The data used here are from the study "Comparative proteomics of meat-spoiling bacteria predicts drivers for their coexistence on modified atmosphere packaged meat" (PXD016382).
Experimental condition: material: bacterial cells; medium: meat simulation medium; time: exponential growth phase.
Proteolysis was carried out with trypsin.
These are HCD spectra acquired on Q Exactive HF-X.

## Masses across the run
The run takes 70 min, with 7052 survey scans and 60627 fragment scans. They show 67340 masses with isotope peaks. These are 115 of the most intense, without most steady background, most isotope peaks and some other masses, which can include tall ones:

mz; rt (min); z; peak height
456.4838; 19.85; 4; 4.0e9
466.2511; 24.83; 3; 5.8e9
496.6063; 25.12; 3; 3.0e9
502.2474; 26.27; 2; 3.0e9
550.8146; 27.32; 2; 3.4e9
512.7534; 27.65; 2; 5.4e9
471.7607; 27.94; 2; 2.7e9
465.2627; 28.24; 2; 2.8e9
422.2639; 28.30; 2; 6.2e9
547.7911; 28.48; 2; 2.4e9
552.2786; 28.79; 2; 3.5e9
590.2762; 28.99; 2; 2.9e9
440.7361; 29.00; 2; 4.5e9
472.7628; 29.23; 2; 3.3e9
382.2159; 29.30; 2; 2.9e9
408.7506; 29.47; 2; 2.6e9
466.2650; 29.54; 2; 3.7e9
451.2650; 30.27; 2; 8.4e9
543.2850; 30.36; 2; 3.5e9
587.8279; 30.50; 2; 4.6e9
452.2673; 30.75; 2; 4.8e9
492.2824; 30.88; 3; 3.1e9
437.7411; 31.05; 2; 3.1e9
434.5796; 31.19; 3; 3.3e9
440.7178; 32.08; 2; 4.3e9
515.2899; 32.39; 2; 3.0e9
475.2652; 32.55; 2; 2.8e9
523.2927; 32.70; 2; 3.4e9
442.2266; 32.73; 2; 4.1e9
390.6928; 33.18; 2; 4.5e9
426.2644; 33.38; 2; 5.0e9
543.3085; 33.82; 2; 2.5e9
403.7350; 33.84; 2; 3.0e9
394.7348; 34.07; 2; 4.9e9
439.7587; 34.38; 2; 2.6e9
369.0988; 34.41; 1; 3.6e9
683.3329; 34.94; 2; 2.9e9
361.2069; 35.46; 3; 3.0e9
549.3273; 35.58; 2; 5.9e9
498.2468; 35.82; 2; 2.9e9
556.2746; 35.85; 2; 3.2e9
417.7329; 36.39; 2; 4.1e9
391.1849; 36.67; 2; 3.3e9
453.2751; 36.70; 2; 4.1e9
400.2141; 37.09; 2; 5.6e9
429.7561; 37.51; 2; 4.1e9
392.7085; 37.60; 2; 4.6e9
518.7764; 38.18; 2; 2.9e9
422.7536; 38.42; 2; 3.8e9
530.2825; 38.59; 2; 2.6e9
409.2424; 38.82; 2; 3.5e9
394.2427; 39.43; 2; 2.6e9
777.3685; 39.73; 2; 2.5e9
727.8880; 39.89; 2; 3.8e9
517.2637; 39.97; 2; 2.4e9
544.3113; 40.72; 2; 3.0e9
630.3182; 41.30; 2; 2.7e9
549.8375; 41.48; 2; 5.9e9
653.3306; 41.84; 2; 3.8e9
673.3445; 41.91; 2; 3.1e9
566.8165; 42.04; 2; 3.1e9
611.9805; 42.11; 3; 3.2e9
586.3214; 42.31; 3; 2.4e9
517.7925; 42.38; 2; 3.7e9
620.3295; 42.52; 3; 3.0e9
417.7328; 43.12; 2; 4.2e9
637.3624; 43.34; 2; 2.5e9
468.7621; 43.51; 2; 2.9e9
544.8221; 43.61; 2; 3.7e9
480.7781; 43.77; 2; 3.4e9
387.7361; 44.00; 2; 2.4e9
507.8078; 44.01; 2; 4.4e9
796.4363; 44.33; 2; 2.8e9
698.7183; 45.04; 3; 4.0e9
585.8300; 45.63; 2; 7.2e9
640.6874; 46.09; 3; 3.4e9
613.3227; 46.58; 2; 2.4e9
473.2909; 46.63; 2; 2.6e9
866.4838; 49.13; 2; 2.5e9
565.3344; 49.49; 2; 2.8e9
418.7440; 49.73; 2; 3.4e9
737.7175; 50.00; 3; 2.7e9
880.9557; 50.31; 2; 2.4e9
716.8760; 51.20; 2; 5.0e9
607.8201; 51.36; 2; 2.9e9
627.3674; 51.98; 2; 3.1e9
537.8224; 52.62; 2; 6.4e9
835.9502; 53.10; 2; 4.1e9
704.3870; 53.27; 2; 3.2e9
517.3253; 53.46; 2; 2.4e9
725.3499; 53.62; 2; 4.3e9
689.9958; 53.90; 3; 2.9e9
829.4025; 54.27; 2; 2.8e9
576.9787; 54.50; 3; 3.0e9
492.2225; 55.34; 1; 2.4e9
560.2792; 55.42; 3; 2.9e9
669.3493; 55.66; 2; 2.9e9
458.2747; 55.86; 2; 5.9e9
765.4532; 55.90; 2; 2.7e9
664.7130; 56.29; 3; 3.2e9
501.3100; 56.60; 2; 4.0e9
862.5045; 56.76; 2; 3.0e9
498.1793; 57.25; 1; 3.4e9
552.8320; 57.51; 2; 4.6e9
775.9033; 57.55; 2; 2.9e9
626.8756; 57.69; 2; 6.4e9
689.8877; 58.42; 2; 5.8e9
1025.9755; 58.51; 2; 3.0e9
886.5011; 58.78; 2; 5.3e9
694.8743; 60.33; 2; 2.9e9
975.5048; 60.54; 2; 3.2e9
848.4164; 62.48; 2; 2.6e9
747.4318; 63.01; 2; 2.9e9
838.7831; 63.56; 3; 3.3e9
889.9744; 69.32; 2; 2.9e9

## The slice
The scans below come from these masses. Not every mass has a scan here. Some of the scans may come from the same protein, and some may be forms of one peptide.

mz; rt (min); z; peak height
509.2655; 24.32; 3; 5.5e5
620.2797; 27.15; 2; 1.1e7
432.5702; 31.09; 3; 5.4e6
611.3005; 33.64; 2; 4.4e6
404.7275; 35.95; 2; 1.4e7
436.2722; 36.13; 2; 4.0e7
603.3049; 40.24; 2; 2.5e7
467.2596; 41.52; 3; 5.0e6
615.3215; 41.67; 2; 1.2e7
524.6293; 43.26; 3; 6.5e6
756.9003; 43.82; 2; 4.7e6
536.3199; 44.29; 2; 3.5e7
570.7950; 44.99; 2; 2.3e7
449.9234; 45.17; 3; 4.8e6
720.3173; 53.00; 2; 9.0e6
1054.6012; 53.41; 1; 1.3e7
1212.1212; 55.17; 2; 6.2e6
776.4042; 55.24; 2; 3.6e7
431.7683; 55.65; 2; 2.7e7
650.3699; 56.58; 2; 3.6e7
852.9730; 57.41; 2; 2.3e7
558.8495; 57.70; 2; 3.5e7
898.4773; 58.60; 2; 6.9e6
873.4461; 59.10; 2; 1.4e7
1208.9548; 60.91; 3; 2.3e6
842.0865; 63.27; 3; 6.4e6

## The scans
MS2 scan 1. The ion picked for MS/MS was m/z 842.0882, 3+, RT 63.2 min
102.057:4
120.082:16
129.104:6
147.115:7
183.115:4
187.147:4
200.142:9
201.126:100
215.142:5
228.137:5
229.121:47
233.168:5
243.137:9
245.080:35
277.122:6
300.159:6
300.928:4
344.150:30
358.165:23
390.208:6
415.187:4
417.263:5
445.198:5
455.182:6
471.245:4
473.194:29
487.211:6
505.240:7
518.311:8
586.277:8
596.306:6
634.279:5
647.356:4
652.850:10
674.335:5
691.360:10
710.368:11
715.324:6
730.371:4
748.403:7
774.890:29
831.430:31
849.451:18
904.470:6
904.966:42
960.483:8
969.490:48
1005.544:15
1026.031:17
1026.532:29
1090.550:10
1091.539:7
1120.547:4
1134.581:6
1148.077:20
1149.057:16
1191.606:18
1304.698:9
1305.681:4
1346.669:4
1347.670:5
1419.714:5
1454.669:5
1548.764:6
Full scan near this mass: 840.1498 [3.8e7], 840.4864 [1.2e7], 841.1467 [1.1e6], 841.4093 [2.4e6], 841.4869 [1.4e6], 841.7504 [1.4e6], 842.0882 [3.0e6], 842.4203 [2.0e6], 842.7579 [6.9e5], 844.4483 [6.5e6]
Identified fragments: 147.115 is y1 | 417.263 is y4 | 518.311 is y5 | 647.356 is y6 | 748.403 is y7 | 849.451 is y8 | 1005.544 is y10 | 1134.581 is y11 | 1191.606 is y12 | 596.306 is y12^2+ | 1304.698 is y13 | 652.850 is y13^2+ | 1419.714 is y14 | 710.368 is y14^2+ | 1548.764 is y15 | 774.890 is y15^2+ | 831.430 is y16^2+ | 904.966 is y17^2+ | 969.490 is y18^2+ | 1026.031 is y19^2+ | 1090.550 is y20^2+ | 1148.077 is y21^2+ | 229.121 is b2 | 344.150 is b3 | 473.194 is b4 | 586.277 is b5 | 715.324 is b6 | 129.104 is y1-H2O | 960.483 is y18-H2O^2+ | 455.182 is b4-H2O | 201.126 is a2 | 445.198 is a4 | 215.142 is internal EL-CO | 243.137 is internal EL | 245.080 is internal DE | 277.122 is internal EF | 300.159 is internal LGE | 358.165 is internal LDE | 390.208 is internal LEF | 415.187 is internal EDLG | 487.211 is internal DELE | 102.057 is immonium E | 120.082 is immonium F | 1026.532 is y19^2+ M+1
Match: DLDELEFIEDLGEGVTTETGGRK picked at isotope +1 (confidence 99%)
Source protein: ROK family protein (KIJ07_00950, A0ABS7V1R3)

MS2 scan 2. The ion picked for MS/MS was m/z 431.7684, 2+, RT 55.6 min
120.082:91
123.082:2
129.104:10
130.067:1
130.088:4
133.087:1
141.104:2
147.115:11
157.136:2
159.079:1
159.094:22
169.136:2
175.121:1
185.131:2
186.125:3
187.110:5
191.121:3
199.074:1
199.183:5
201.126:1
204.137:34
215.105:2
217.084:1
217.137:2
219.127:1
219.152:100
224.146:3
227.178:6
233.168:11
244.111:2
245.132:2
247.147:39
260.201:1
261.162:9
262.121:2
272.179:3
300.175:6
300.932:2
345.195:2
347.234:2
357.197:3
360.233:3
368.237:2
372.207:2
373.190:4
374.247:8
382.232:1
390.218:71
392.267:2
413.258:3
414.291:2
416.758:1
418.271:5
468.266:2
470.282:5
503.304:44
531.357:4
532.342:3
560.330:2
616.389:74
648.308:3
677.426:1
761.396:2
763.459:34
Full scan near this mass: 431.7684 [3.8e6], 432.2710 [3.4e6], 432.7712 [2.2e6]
Identified fragments: 147.115 is y1 | 204.137 is y2 | 390.218 is y3 | 503.304 is y4 | 616.389 is y5 | 763.459 is y6 | 382.232 is y6^2+ | 247.147 is b2 | 360.233 is b3 | 129.104 is y1-H2O | 130.088 is y1-NH3 | 186.125 is y2-H2O | 187.110 is y2-NH3 | 372.207 is y3-H2O | 373.190 is y3-NH3 | 219.152 is a2 | 199.183 is internal IL-CO | 227.178 is internal IL | 233.168 is internal FI-CO | 244.111 is internal WG | 261.162 is internal FI | 272.179 is internal LW-CO | 300.175 is internal LW | 357.197 is internal LWG | 374.247 is internal FIL | 413.258 is internal ILW | 470.282 is internal ILWG | 560.330 is internal FILW | 120.082 is immonium F | 159.094 is immonium W
Match: VFILWGK (confidence 99%)
Source protein: Uracil-DNA glycosylase (ung, A0AB35FYL4)

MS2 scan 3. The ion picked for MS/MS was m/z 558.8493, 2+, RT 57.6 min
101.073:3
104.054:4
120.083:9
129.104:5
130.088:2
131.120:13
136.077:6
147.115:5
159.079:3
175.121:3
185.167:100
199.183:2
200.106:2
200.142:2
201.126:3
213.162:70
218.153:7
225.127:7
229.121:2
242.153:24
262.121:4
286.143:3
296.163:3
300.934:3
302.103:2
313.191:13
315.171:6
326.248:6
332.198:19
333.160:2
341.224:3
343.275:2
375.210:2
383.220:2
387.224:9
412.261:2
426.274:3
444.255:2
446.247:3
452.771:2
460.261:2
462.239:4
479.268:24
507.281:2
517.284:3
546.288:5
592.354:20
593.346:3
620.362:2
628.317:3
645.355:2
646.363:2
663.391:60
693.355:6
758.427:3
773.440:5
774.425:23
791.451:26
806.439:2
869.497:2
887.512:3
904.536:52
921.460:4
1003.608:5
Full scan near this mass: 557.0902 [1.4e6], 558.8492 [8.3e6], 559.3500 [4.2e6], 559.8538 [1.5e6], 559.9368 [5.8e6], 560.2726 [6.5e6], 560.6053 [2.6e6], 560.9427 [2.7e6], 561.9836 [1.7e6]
Identified fragments: 147.115 is y1 | 218.153 is y2 | 332.198 is y3 | 479.268 is y4 | 592.354 is y5 | 663.391 is y6 | 791.451 is y7 | 904.536 is y8 | 452.771 is y8^2+ | 1003.608 is y9 | 213.162 is b2 | 326.248 is b3 | 129.104 is y1-H2O | 130.088 is y1-NH3 | 200.142 is y2-H2O | 201.126 is y2-NH3 | 315.171 is y3-NH3 | 462.239 is y4-NH3 | 646.363 is y6-NH3 | 774.425 is y7-NH3 | 887.512 is y8-NH3 | 444.255 is y8-NH3^2+ | 185.167 is a2 | 200.106 is internal QA | 242.153 is internal LQ | 262.121 is internal FN | 313.191 is internal LQA | 333.160 is internal FNA | 341.224 is internal VLQ | 375.210 is internal LFN | 412.261 is internal VLQA | 426.274 is internal LQAL | 446.247 is internal ALFN | 460.261 is internal QALF | 101.073 is immonium Q | 120.083 is immonium F
Match: LVLQALFNAK (confidence 99%)
Source protein: ROK family protein (KIJ07_00950, A0ABS7V1R3)

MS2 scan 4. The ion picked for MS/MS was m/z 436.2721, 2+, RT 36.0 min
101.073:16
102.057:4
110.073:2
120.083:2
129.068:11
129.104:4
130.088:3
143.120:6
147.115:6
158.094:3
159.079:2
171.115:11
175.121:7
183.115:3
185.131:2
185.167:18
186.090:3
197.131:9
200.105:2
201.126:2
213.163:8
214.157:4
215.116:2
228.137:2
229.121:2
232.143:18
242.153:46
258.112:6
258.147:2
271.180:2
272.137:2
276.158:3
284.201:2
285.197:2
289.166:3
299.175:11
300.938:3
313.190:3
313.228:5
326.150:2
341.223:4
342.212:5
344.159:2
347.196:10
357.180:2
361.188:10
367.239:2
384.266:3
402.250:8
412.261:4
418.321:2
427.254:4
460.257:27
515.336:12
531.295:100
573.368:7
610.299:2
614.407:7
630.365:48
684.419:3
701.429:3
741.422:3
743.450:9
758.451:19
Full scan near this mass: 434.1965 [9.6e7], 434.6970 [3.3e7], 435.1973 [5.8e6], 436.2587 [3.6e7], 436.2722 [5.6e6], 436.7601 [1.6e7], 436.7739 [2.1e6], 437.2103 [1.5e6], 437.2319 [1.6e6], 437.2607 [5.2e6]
Identified fragments: 147.115 is y1 | 276.158 is y2 | 347.196 is y3 | 573.368 is y5 | 701.429 is y6 | 758.451 is y7 | 171.115 is b2 | 299.175 is b3 | 412.261 is b4 | 129.104 is y1-H2O | 130.088 is y1-NH3 | 258.147 is y2-H2O | 342.212 is y6-H2O^2+ | 741.422 is y7-NH3 | 143.120 is a2 | 271.180 is a3 | 384.266 is a4 | 101.073 is immonium Q | 102.057 is immonium E
Match: LGQIIAEK (confidence 75%) or LGQLIAEK (confidence 20%)
Leucine and isoleucine cannot be told apart here.
Source protein: Cytokinin riboside 5'-monophosphate phosphoribohydrolase (KII88_09470, A0AB35G2E7)
Probably mixed in: GALVAVEGR, 2+, precursor 436.26. Ions: 129.068 is b2 | 175.121 is y1 | 232.143 is y2 | 242.153 is b3 | 341.223 is b4 | 361.188 is y3 | 460.257 is y4 | 531.295 is y5 | 630.365 is y6 | 743.450 is y7

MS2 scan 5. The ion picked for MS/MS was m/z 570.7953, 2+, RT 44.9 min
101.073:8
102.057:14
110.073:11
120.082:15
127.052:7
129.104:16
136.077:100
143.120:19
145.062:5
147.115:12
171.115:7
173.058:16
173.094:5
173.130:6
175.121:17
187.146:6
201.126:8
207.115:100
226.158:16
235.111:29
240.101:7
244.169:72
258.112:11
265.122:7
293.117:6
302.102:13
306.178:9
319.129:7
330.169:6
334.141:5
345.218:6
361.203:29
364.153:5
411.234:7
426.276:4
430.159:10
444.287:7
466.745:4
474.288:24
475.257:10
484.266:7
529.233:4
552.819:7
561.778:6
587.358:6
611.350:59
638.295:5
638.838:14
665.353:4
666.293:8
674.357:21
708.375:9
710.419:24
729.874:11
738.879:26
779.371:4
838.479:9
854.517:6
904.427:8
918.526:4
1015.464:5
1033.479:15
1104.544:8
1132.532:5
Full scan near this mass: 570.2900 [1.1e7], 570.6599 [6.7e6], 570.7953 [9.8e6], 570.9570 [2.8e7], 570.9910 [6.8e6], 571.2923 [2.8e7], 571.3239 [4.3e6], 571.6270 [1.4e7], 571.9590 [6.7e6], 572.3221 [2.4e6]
Identified fragments: 147.115 is y1 | 708.375 is y6 | 334.141 is b3 | 561.778 is p-H2O^2+ | 120.082 is immonium F
Match: DAFVTFANQK (confidence 35%)
Source protein: ROK family protein (KIJ07_00950, A0ABS7V1R3), if the peptide is right

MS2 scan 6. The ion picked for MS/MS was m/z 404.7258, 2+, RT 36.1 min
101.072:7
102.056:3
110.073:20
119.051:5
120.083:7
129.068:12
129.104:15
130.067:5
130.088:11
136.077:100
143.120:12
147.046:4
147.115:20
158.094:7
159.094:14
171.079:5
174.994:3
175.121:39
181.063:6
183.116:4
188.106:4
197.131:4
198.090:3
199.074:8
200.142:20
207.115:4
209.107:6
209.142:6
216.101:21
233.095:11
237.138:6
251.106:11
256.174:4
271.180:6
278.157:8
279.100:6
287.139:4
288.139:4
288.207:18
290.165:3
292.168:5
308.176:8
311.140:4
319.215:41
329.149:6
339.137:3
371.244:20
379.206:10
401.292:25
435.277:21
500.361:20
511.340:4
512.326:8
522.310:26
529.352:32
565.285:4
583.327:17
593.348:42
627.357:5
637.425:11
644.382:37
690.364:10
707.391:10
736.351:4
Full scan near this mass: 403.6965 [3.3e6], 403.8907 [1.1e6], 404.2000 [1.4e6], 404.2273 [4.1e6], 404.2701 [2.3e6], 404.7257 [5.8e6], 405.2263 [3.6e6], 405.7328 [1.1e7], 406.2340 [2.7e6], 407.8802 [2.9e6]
Identified fragments: 175.121 is y1 | 288.207 is y2 | 435.277 is y3 | 522.310 is y4 | 593.348 is y5 | 707.391 is y6 | 216.101 is b2 | 287.139 is b3 | 158.094 is y1-NH3 | 271.180 is y2-NH3 | 690.364 is y6-NH3 | 198.090 is b2-H2O | 199.074 is b2-NH3 | 188.106 is a2 | 120.083 is immonium F
Match: TNASFLR (confidence 99%)
Source protein: Orotidine 5'-phosphate decarboxylase (pyrF, A0ABS7V3U5)

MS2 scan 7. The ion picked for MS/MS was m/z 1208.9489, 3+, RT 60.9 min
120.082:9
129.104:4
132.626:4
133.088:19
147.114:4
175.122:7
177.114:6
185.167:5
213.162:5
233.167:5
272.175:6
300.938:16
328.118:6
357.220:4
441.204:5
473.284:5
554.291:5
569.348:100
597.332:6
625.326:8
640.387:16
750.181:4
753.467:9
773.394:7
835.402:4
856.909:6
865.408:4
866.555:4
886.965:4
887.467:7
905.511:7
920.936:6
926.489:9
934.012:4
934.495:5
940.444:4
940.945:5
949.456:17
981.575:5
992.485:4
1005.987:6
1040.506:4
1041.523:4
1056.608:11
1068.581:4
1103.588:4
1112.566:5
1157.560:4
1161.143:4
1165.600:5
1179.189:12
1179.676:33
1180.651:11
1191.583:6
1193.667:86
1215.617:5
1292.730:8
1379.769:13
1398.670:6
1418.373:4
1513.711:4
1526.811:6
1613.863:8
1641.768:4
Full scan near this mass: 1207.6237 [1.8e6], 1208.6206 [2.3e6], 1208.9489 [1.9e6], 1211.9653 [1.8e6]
Identified fragments: 175.122 is y1 | 569.348 is y5 | 640.387 is y6 | 753.467 is y7 | 866.555 is y8 | 981.575 is y9 | 1193.667 is y11 | 597.332 is y11^2+ | 1292.730 is y12 | 1379.769 is y13 | 1526.811 is y14 | 1613.863 is y15 | 213.162 is b2 | 473.284 is b4 | 773.394 is b7 | 1398.670 is b12 | 1513.711 is b13 | 1641.768 is b14 | 856.909 is b15^2+ | 920.936 is b16^2+ | 949.456 is b17^2+ | 1005.987 is b18^2+ | 357.220 is y3-H2O | 940.444 is b17-H2O^2+ | 940.945 is b17-NH3^2+ | 1040.506 is b19-H2O^2+ | 1157.560 is b21-H2O^2+ | 185.167 is a2 | 328.118 is internal PDD | 441.204 is internal PDDI | 554.291 is internal PDDIL | 625.326 is internal PDDILA | 120.082 is immonium F
Match: VIIM(+15.99)GQDPYHEVDQAQGLSFSVPDDILAPPSLR picked at isotope +1 (confidence 98%)
Source protein: Uracil-DNA glycosylase (ung, A0AB35FYL4)

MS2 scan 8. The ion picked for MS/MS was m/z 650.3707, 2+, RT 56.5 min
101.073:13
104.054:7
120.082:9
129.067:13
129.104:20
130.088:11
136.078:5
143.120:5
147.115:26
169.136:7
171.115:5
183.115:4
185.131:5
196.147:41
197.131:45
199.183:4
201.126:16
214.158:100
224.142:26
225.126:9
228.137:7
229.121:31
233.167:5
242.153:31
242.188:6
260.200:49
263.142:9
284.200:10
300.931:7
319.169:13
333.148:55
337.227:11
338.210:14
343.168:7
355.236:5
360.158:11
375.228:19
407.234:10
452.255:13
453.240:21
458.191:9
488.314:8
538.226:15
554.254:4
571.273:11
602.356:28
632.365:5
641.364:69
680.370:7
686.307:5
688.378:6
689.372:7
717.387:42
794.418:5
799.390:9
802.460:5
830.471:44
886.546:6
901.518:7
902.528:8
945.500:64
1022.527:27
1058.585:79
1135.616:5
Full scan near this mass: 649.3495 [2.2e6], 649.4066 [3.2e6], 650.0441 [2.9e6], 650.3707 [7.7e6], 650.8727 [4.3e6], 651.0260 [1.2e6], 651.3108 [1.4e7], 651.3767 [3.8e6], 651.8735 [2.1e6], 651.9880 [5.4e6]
Identified fragments: 147.115 is y1 | 260.200 is y2 | 375.228 is y3 | 488.314 is y4 | 602.356 is y5 | 717.387 is y6 | 830.471 is y7 | 945.500 is y8 | 1058.585 is y9 | 242.153 is b2 | 355.236 is b3 | 129.104 is y1-H2O | 130.088 is y1-NH3 | 242.188 is y2-H2O | 224.142 is b2-H2O | 225.126 is b2-NH3 | 337.227 is b3-H2O | 338.210 is b3-NH3 | 452.255 is b4-H2O | 453.240 is b4-NH3 | 680.370 is b6-H2O | 794.418 is b7-H2O | 1022.527 is b9-H2O | 1135.616 is b10-H2O | 101.073 is a1 | 214.158 is a2 | 641.364 is p-H2O^2+ | 201.126 is internal LD-CO | 228.137 is internal NL | 229.121 is internal LD | 343.168 is internal LDN | 458.191 is internal DLDN
Match: QILDLDNLDLK (confidence 99%)
Source protein: ROK family protein (KIJ07_00950, A0ABS7V1R3)

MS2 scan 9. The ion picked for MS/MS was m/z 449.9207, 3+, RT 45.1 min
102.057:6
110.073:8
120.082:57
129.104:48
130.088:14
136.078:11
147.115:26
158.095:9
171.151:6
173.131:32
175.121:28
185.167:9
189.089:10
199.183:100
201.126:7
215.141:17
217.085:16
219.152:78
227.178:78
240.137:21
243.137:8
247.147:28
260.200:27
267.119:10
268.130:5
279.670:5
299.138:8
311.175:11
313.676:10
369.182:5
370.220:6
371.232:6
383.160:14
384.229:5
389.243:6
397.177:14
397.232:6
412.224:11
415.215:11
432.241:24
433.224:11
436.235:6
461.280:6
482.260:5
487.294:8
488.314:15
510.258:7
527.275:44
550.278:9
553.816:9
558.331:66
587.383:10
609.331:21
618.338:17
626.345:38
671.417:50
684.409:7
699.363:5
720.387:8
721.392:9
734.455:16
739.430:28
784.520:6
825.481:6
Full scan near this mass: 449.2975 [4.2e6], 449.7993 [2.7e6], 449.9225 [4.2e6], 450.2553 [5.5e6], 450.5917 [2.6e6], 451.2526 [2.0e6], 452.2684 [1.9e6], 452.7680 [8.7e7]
Identified fragments: none
Match: no peptide assigned

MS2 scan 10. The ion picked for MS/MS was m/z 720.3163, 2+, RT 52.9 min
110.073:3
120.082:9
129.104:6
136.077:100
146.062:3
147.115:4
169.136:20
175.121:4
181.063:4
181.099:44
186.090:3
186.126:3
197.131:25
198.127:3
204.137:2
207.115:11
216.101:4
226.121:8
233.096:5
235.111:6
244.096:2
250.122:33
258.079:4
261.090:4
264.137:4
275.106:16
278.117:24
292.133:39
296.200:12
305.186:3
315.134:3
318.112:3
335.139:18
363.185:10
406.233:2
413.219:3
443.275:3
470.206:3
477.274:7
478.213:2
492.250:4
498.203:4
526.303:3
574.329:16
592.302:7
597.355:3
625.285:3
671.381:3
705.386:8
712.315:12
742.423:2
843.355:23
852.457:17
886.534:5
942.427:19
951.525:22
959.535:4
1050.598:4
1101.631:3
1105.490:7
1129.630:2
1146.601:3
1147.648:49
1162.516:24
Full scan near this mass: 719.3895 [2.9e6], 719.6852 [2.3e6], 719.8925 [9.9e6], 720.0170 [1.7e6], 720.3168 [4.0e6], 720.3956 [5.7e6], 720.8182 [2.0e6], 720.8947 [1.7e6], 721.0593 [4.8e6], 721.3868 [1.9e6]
Identified fragments: 175.121 is y1 | 363.185 is y3 | 478.213 is y4 | 625.285 is y5 | 712.315 is y6 | 843.355 is y7 | 942.427 is y8 | 1105.490 is y9 | 1162.516 is y10 | 278.117 is b2 | 335.139 is b3 | 498.203 is b4 | 261.090 is b2-NH3 | 318.112 is b3-NH3 | 250.122 is a2 | 470.206 is a4 | 207.115 is internal SF-CO | 235.111 is internal SF | 120.082 is immonium F | 136.077 is immonium Y
Match: NYGYVMSFDMGR (confidence 99%)
Source protein: ROK family protein (KIJ07_00950, A0ABS7V1R3)
Probably mixed in: YQPVVFLDATTGK, 2+, precursor 719.89. Ions: 147.115 is y1 | 204.137 is y2 | 292.133 is b2 | 305.186 is y3 | 406.233 is y4 | 477.274 is y5 | 592.302 is y6 | 705.386 is y7 | 852.457 is y8 | 951.525 is y9 | 1050.598 is y10 | 1147.648 is y11

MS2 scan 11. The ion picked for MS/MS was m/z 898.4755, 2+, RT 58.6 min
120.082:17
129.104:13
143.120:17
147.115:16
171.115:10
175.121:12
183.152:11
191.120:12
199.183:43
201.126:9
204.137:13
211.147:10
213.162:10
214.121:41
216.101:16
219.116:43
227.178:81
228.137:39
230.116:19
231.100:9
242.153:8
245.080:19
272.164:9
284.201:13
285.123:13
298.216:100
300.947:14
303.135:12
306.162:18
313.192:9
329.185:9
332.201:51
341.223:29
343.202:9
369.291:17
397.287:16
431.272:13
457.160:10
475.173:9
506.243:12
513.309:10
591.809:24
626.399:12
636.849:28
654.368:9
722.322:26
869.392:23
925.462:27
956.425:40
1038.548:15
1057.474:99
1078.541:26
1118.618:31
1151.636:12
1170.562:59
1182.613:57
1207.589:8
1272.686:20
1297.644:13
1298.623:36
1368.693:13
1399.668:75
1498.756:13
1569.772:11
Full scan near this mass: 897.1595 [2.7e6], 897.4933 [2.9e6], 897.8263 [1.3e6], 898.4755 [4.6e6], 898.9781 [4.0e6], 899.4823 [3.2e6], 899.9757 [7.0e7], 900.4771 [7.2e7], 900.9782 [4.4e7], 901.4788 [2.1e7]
Identified fragments: 175.121 is y1 | 306.162 is y2 | 506.243 is y4 | 722.322 is y6 | 869.392 is y7 | 956.425 is y8 | 1057.474 is y9 | 1170.562 is y10 | 1298.623 is y11 | 1399.668 is y12 | 1569.772 is y14 | 227.178 is b2 | 298.216 is b3 | 397.287 is b4 | 626.399 is b6 | 1272.686 is b12-H2O | 199.183 is a2 | 369.291 is a4 | 143.120 is internal AV-CO | 171.115 is internal AV | 201.126 is internal VT | 230.116 is internal TQ | 242.153 is internal QL | 272.164 is internal AVT | 284.201 is internal LAV | 329.185 is internal VTQ | 343.202 is internal TQL | 120.082 is immonium F
Match: LLAVTQLTSFSEAEMR (confidence 99%)
Source protein: Orotidine 5'-phosphate decarboxylase (pyrF, A0ABS7V3U5)

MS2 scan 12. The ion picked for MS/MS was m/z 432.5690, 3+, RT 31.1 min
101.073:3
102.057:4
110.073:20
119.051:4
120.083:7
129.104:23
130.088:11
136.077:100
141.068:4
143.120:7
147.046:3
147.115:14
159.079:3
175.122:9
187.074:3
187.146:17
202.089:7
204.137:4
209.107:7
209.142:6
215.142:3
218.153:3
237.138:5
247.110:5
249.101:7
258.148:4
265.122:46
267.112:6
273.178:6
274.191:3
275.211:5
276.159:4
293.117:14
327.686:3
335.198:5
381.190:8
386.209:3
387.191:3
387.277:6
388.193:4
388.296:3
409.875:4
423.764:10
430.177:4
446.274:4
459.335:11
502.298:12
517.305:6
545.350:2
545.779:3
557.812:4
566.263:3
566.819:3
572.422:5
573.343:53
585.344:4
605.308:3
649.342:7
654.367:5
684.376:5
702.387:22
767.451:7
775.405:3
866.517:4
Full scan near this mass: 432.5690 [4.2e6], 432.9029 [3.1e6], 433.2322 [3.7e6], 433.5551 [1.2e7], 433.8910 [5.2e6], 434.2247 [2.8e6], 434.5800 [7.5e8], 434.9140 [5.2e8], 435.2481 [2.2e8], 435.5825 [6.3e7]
Identified fragments: 147.115 is y1 | 276.159 is y2 | 517.305 is y4 | 654.367 is y5 | 327.686 is y5^2+ | 767.451 is y6 | 866.517 is y7 | 502.298 is y8^2+ | 335.198 is y8^3+ | 566.819 is y9^2+ | 293.117 is b2 | 430.177 is b3 | 129.104 is y1-H2O | 130.088 is y1-NH3 | 258.148 is y2-H2O | 386.209 is y3-H2O | 387.191 is y3-NH3 | 557.812 is y9-H2O^2+ | 265.122 is a2 | 209.142 is internal HV-CO | 237.138 is internal HV | 249.101 is internal EH-H2O | 267.112 is internal EH | 101.073 is immonium Q | 102.057 is immonium E | 110.073 is immonium H | 136.077 is immonium Y
Match: YEHVLHLQEK (confidence 99%)
Source protein: UPF0122 protein KII88_03040 (KII88_03040, A0AB35FYT0)

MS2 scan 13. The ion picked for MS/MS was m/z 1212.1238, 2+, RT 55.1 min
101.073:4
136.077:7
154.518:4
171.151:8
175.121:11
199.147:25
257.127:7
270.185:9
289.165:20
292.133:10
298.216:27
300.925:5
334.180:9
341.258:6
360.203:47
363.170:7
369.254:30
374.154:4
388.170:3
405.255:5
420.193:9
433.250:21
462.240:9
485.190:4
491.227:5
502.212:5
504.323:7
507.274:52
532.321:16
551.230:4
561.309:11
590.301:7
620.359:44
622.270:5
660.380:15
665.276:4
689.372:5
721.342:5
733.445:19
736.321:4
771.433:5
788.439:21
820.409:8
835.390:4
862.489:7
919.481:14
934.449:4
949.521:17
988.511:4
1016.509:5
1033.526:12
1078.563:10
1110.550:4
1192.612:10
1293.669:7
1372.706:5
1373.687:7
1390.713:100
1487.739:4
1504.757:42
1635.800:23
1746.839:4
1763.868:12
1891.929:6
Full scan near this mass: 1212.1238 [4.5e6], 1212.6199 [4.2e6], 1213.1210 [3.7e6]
Identified fragments: 175.121 is y1 | 289.165 is y2 | 360.203 is y3 | 507.274 is y4 | 620.359 is y5 | 733.445 is y6 | 862.489 is y7 | 949.521 is y8 | 1078.563 is y9 | 1192.612 is y10 | 1293.669 is y11 | 1390.713 is y12 | 1504.757 is y13 | 1635.800 is y14 | 1763.868 is y15 | 1891.929 is y16 | 199.147 is b2 | 298.216 is b3 | 369.254 is b4 | 532.321 is b5 | 660.380 is b6 | 788.439 is b7 | 919.481 is b8 | 1033.526 is b9 | 1372.706 is y12-H2O | 1373.687 is y12-NH3 | 1487.739 is y13-NH3 | 1746.839 is y15-NH3 | 1016.509 is b9-NH3 | 171.151 is a2 | 341.258 is a4 | 504.323 is a5 | 257.127 is internal QQ | 270.185 is internal VVA | 292.133 is internal YQ | 334.180 is internal VAY | 363.170 is internal AYQ | 374.154 is internal QMN | 388.170 is internal QQM | 420.193 is internal YQQ | 433.250 is internal VVAY | 462.240 is internal VAYQ | 491.227 is internal AYQQ | 502.212 is internal QQMN | 101.073 is immonium Q | 136.077 is immonium Y
Match: VVVAYQQMNPTNESEILFANR (confidence 99%)
Source protein: ROK family protein (KIJ07_00950, A0ABS7V1R3)

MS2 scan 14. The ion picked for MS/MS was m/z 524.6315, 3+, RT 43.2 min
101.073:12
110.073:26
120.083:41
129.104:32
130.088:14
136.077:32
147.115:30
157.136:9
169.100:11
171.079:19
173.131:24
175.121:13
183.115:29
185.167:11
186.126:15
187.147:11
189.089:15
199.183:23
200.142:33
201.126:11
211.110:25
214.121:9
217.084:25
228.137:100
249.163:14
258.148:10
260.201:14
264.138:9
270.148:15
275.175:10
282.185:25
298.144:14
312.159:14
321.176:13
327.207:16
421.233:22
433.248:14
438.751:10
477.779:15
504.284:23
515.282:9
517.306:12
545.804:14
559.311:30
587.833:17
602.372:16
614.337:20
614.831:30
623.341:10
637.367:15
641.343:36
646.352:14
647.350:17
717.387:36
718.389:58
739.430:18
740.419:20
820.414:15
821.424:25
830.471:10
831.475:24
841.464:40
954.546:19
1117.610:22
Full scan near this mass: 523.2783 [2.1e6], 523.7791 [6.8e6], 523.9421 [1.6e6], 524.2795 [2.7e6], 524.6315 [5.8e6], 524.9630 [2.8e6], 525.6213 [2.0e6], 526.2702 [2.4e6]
Identified fragments: 147.115 is y1 | 433.248 is y5 | 504.284 is y6 | 641.343 is y7 | 321.176 is y7^2+ | 740.419 is y8 | 841.464 is y9 | 421.233 is y9^2+ | 954.546 is y10 | 477.779 is y10^2+ | 1117.610 is y11 | 559.311 is y11^2+ | 623.341 is y12^2+ | 228.137 is b2 | 327.207 is b3 | 129.104 is y1-H2O | 130.088 is y1-NH3 | 614.337 is y12-H2O^2+ | 614.831 is y12-NH3^2+ | 211.110 is b2-NH3 | 200.142 is a2 | 173.131 is internal TV-CO | 183.115 is internal TV-H2O | 186.126 is internal NV-CO | 201.126 is internal TV | 214.121 is internal NV | 101.073 is immonium Q | 110.073 is immonium H | 136.077 is immonium Y
Match: LNVQYLTVHAAGGTK (confidence 99%)
Source protein: Orotidine 5'-phosphate decarboxylase (pyrF, A0ABS7V3U5)

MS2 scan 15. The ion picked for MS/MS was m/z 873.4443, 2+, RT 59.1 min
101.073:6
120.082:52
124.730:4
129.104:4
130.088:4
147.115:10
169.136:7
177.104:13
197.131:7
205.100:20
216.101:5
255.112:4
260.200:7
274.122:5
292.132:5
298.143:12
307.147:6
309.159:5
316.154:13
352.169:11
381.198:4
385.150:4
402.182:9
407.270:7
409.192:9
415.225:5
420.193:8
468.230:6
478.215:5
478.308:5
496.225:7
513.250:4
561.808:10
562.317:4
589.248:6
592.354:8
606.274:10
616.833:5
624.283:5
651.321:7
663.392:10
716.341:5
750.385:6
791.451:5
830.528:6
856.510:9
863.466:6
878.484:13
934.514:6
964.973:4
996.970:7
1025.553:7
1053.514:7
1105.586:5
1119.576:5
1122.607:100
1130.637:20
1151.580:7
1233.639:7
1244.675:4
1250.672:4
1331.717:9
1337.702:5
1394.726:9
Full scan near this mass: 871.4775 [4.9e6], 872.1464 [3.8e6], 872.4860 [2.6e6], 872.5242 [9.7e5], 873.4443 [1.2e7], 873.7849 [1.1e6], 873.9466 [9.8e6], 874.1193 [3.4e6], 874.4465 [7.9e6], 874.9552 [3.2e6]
Identified fragments: 147.115 is y1 | 260.200 is y2 | 407.270 is y3 | 478.308 is y4 | 592.354 is y5 | 663.392 is y6 | 791.451 is y7 | 878.484 is y8 | 1025.553 is y9 | 1122.607 is y10 | 561.808 is y10^2+ | 1250.672 is y11 | 1337.702 is y12 | 1394.726 is y13 | 205.100 is b2 | 352.169 is b3 | 409.192 is b4 | 496.225 is b5 | 624.283 is b6 | 129.104 is y1-H2O | 130.088 is y1-NH3 | 1105.586 is y10-NH3 | 1233.639 is y11-NH3 | 616.833 is y11-H2O^2+ | 478.215 is b5-H2O | 606.274 is b6-H2O | 177.104 is a2 | 381.198 is a4 | 468.230 is a5 | 216.101 is internal SQ | 274.122 is internal FGS-H2O | 292.132 is internal FGS | 420.193 is internal FGSQ | 101.073 is immonium Q | 120.082 is immonium F
Match: GFFGSQPFSQANAFLK (confidence 99%)
Source protein: Uracil-DNA glycosylase (ung, A0AB35FYL4)
Probably mixed in: DSLVSNPVALVSQSMAK, 2+, precursor 873.47. Ions: 316.154 is b3 | 415.225 is b4 | 651.321 is y6 | 750.385 is y7 | 934.514 is y9 | 1130.637 is y11 | 1244.675 is y12 | 1331.717 is y13

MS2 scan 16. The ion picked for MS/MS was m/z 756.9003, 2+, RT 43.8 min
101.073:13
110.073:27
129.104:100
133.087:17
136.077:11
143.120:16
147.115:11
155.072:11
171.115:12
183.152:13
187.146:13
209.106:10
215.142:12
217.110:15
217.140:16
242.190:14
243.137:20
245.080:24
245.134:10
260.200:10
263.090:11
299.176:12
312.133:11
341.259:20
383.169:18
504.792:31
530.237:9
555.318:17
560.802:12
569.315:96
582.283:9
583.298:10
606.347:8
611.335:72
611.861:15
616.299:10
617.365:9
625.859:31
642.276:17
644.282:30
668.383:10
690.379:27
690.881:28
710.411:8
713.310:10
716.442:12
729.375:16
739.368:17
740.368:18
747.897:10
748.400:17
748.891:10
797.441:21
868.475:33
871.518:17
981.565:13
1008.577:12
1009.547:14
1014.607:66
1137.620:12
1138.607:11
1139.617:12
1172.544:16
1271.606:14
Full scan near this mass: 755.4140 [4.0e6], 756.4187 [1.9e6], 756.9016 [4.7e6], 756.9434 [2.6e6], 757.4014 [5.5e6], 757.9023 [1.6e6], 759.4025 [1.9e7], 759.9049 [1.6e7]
Identified fragments: 263.090 is y2 | 642.276 is y5 | 713.310 is y6 | 1172.544 is y10 | 1271.606 is y11 | 242.190 is b2 | 341.259 is b3 | 871.518 is b8 | 1008.577 is b9 | 504.792 is b9^2+ | 1137.620 is b10 | 569.315 is b10^2+ | 625.859 is b11^2+ | 690.379 is b12^2+ | 245.080 is y2-H2O | 560.802 is b10-NH3^2+ | 747.897 is p-H2O^2+ | 101.073 is immonium Q | 110.073 is immonium H | 690.881 is b12^2+ M+1 | 748.400 is p-H2O^2+ M+1
Match: KLVSQLMAHEIED (confidence 99%)
Source protein: UPF0122 protein KII88_03040 (KII88_03040, A0AB35FYT0)
Probably mixed in: MLEGTIASVPPQGGR, 2+, precursor 756.90. Ions: 245.134 is b2 | 611.335 is y6 | 797.441 is y8 | 868.475 is y9 | 981.565 is y10

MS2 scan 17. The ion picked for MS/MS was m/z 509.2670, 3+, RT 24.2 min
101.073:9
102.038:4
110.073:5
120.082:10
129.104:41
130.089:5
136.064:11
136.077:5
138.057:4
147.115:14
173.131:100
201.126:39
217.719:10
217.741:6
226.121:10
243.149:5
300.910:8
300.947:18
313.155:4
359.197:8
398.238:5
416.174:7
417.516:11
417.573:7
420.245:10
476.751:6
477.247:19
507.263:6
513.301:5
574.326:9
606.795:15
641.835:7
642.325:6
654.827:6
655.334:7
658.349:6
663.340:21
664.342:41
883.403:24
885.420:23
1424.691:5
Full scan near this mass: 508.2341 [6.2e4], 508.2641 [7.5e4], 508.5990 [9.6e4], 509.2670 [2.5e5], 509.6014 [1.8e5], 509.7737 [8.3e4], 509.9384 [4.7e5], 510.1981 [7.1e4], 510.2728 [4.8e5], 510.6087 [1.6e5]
Identified fragments: none
Match: no peptide assigned

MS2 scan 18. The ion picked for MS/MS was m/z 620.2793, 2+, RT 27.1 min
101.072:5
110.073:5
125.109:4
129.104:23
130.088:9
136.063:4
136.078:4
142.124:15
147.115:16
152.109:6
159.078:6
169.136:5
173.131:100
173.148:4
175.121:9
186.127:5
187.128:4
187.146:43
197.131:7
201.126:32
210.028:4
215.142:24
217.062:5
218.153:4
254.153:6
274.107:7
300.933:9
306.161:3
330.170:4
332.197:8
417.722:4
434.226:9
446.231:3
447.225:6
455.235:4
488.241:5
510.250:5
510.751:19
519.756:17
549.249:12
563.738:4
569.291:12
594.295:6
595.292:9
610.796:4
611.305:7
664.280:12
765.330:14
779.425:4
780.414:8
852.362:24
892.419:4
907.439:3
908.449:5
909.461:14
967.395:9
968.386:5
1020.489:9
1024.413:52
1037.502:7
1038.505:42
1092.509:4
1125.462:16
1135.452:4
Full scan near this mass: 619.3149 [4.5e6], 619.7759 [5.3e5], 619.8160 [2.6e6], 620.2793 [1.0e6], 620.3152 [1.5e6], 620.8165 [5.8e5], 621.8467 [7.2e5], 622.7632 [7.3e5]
Identified fragments: 175.121 is y1 | 306.161 is y2 | 434.226 is y3 | 549.249 is y4 | 664.280 is y5 | 765.330 is y6 | 852.362 is y7 | 967.395 is y8 | 1024.413 is y9 | 1125.462 is y10 | 215.142 is b2 | 197.131 is b2-H2O | 254.153 is b3-H2O | 187.146 is a2 | 274.107 is internal TGD | 101.072 is immonium Q
Match: LTGDSTDDQMR picked at isotope +1 (confidence 99%)
Source protein: Orotidine 5'-phosphate decarboxylase (pyrF, A0ABS7V3U5)

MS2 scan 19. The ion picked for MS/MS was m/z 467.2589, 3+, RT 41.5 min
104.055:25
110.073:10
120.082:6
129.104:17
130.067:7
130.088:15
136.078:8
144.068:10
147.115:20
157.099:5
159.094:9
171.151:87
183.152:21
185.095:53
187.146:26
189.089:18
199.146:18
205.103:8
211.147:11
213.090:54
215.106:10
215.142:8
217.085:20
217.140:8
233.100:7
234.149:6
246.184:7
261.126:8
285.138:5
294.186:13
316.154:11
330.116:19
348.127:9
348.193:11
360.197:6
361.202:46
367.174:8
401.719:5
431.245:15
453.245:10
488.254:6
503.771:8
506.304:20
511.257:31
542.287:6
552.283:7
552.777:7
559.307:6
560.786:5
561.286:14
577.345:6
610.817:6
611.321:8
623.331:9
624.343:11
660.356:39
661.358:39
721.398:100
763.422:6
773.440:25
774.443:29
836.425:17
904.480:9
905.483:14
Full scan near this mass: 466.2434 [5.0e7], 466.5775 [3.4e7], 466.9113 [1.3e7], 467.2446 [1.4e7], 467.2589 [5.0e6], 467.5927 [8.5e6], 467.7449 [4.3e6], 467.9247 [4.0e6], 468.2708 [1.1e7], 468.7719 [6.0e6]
Identified fragments: 147.115 is y1 | 246.184 is y2 | 506.304 is y4 | 577.345 is y5 | 763.422 is y6 | 211.147 is b2 | 129.104 is y1-H2O | 130.088 is y1-NH3 | 183.152 is a2 | 110.073 is immonium H | 136.078 is immonium Y | 159.094 is immonium W
Match: PLSHTTWAPYVK (confidence 90%)
Source protein: a variant or close relative of Uracil-DNA glycosylase (ung, A0AB35FYL4)

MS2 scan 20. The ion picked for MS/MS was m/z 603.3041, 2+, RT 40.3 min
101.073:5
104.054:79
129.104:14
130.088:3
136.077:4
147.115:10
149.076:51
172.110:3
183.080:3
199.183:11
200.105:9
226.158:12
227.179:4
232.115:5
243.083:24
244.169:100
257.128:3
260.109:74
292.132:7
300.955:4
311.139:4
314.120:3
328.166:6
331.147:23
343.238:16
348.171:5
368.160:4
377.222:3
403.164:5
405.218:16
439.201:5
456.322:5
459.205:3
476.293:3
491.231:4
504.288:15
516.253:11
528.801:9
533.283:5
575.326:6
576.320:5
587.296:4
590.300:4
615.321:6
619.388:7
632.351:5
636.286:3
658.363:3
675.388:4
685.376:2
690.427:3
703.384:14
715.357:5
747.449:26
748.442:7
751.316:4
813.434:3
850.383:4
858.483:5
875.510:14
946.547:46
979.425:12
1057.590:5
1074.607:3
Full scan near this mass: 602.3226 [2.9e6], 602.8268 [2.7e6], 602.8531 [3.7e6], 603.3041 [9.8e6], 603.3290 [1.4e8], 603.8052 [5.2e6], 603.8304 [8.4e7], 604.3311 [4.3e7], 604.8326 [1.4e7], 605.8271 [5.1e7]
Identified fragments: 636.286 is y5 | 751.316 is y6 | 850.383 is y7 | 979.425 is y8 | 227.179 is b2 | 199.183 is a2 | 104.054 is immonium M
Match: LIEVDNMSER (confidence 90%)
Source protein: Cytokinin riboside 5'-monophosphate phosphoribohydrolase (KII88_09470, A0AB35G2E7)
Probably mixed in: MQAQGAYLVPK, 2+, precursor 603.33. Ions: 147.115 is y1 | 244.169 is y2 | 260.109 is b2 | 331.147 is b3 | 343.238 is y3 | 456.322 is y4 | 459.205 is b4 | 619.388 is y5 | 690.427 is y6 | 747.449 is y7 | 875.510 is y8 | 946.547 is y9 | 1074.607 is y10

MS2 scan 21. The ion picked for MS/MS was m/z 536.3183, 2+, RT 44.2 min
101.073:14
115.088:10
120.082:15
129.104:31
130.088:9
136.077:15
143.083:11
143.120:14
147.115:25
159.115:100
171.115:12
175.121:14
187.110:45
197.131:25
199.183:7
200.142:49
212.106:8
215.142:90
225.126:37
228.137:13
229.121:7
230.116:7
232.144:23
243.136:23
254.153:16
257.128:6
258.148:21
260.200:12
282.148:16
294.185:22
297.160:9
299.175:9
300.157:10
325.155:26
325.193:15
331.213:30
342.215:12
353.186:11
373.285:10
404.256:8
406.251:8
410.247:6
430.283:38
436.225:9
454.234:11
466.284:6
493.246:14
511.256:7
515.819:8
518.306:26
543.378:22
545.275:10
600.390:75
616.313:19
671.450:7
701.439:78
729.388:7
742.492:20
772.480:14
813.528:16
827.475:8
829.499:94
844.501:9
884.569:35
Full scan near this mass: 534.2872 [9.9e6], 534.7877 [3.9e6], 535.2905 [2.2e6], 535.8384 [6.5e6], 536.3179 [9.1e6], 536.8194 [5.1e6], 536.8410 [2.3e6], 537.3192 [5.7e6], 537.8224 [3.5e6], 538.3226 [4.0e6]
Identified fragments: 175.121 is y1 | 232.144 is y2 | 331.213 is y3 | 430.283 is y4 | 600.390 is y6 | 701.439 is y7 | 772.480 is y8 | 829.499 is y9 | 243.136 is b2 | 300.157 is b3 | 342.215 is y7-H2O^2+ | 406.251 is y9-H2O^2+ | 225.126 is b2-H2O | 282.148 is b3-H2O | 353.186 is b4-H2O | 454.234 is b5-H2O | 511.256 is b6-H2O | 215.142 is a2 | 143.120 is internal LG-CO | 171.115 is internal LG | 212.106 is internal GAT-H2O | 230.116 is internal GAT
Match: ELGATGLVVGR (confidence 99%)
Source protein: Orotidine 5'-phosphate decarboxylase (pyrF, A0ABS7V3U5)
Probably mixed in: SVAAAQGILIK, 2+, precursor 535.84. Ions: 147.115 is y1 | 187.110 is b2 | 258.148 is b3 | 260.200 is y2 | 373.285 is y3 | 671.450 is y6 | 742.492 is y7 | 813.528 is y8 | 884.569 is y9

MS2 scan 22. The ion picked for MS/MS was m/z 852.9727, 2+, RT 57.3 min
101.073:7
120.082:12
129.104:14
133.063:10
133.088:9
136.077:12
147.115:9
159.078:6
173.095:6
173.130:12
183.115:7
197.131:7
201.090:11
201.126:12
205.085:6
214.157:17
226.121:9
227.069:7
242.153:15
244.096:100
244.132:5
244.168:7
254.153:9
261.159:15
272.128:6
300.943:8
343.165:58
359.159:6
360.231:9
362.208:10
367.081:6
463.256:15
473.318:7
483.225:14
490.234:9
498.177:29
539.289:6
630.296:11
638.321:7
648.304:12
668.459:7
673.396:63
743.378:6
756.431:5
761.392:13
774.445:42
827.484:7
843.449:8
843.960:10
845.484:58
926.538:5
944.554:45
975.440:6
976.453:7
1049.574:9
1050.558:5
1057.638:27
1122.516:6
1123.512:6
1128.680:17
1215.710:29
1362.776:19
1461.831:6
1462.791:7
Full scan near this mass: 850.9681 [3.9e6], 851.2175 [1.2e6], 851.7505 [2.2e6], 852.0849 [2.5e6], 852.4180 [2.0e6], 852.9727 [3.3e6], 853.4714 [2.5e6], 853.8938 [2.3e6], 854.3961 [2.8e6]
Identified fragments: 147.115 is y1 | 362.208 is y3 | 463.256 is y4 | 673.396 is y6 | 774.445 is y7 | 845.484 is y8 | 944.554 is y9 | 1057.638 is y10 | 1128.680 is y11 | 1215.710 is y12 | 1362.776 is y13 | 244.096 is b2 | 343.165 is b3 | 490.234 is b4 | 648.304 is b6 | 761.392 is b7 | 129.104 is y1-H2O | 756.431 is y7-H2O | 926.538 is y9-H2O | 227.069 is b2-NH3 | 630.296 is b6-H2O | 743.378 is b7-H2O | 843.960 is p-H2O^2+ | 159.078 is internal SA | 173.095 is internal AT | 101.073 is immonium Q | 120.082 is immonium F
Match: DQVFSALVATPLTNTK (confidence 95%)
Source protein: Uracil-DNA glycosylase (ung, A0AB35FYL4)

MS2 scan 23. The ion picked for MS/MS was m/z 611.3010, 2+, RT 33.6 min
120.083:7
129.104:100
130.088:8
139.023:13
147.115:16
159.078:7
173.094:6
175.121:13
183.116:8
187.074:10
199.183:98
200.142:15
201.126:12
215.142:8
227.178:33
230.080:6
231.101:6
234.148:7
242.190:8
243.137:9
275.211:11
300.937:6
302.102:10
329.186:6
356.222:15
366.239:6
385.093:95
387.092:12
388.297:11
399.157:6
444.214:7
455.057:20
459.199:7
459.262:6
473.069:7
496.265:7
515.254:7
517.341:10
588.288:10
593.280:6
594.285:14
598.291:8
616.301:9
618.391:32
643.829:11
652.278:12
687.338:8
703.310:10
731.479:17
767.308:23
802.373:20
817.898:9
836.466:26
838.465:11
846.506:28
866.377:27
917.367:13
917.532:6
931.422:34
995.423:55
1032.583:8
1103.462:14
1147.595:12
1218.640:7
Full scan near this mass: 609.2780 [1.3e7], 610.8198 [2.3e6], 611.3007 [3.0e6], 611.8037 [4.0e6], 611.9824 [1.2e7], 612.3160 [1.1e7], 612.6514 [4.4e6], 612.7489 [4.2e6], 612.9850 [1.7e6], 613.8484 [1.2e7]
Compared with scan 20, this peptide measures about 15.99 Da heavier. The peaks in common include scan 20's b2. Moved by the same mass: scan 20's y5 to 652.278, y6 to 767.308, y7 to 866.377, y8 to 995.423.
Identified fragments: 175.121 is y1 | 652.278 is y5 | 767.308 is y6 | 866.377 is y7 | 995.423 is y8 | 227.178 is b2 | 356.222 is b3 | 703.310 is y6-CH4SO | 931.422 is y8-CH4SO | 199.183 is a2
Match: LIEVDNM(+15.99)SER (confidence 99%)
Source protein: Cytokinin riboside 5'-monophosphate phosphoribohydrolase (KII88_09470, A0AB35G2E7)

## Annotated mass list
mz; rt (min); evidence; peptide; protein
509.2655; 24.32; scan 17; not assigned; -
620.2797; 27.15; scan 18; LTGDSTDDQMR picked at isotope +1; pyrF
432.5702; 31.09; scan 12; YEHVLHLQEK; UPF0122 protein KII88_03040 (A0AB35FYT0)
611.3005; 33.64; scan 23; LIEVDNM(+15.99)SER; Cytokinin riboside 5'-monophosphate phosphoribohydrolase (A0AB35G2E7)
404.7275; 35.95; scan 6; TNASFLR; pyrF
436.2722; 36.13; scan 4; LGQIIAEK (I or L uncertain); Cytokinin riboside 5'-monophosphate phosphoribohydrolase (A0AB35G2E7)
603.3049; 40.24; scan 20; LIEVDNMSER; Cytokinin riboside 5'-monophosphate phosphoribohydrolase (A0AB35G2E7)
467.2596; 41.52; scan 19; PLSHTTWAPYVK; a variant or close relative of ung
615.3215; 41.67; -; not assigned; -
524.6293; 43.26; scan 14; LNVQYLTVHAAGGTK; pyrF
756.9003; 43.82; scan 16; KLVSQLMAHEIED; UPF0122 protein KII88_03040 (A0AB35FYT0)
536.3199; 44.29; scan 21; ELGATGLVVGR; pyrF
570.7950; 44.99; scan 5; DAFVTFANQK (only a guess); ROK family protein (A0ABS7V1R3), if the peptide is right
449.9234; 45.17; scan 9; not assigned; -
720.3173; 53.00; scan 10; NYGYVMSFDMGR; ROK family protein (A0ABS7V1R3)
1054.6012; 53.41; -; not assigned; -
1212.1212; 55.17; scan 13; VVVAYQQMNPTNESEILFANR; ROK family protein (A0ABS7V1R3)
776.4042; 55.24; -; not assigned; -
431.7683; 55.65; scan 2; VFILWGK; ung
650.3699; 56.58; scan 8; QILDLDNLDLK; ROK family protein (A0ABS7V1R3)
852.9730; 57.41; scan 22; DQVFSALVATPLTNTK; ung
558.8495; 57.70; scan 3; LVLQALFNAK; ROK family protein (A0ABS7V1R3)
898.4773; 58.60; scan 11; LLAVTQLTSFSEAEMR; pyrF
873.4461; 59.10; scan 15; GFFGSQPFSQANAFLK; ung
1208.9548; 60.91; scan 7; VIIM(+15.99)GQDPYHEVDQAQGLSFSVPDDILAPPSLR picked at isotope +1; ung
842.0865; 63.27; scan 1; DLDELEFIEDLGEGVTTETGGRK picked at isotope +1; ROK family protein (A0ABS7V1R3)

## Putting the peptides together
- Scans 1, 3, 8, 10 and 13: 5 peptides of ROK family protein (KIJ07_00950, A0ABS7V1R3). These scans cover residues 16-25, 49-71, 80-91, 339-359 and 376-386 of its 389 residues. Scan 5 may belong here too.
- Scans 2, 7, 15, 19 and 22: 5 peptides of Uracil-DNA glycosylase (ung, A0AB35FYL4) or of its close relatives.
- Scans 4, 20 and 23: 2 peptides of Cytokinin riboside 5'-monophosphate phosphoribohydrolase (KII88_09470, A0AB35G2E7). These scans cover residues 27-34 and 83-92 of its 191 residues.
- Scans 6, 11, 14, 18 and 21: 5 peptides of Orotidine 5'-phosphate decarboxylase (pyrF, A0ABS7V3U5). These scans cover residues 81-95, 110-125, 167-173, 180-190 and 199-209 of its 230 residues.
- Scans 12 and 16: 2 peptides of UPF0122 protein KII88_03040 (KII88_03040, A0AB35FYT0). These scans cover residues 66-75 and 102-114 of its 114 residues.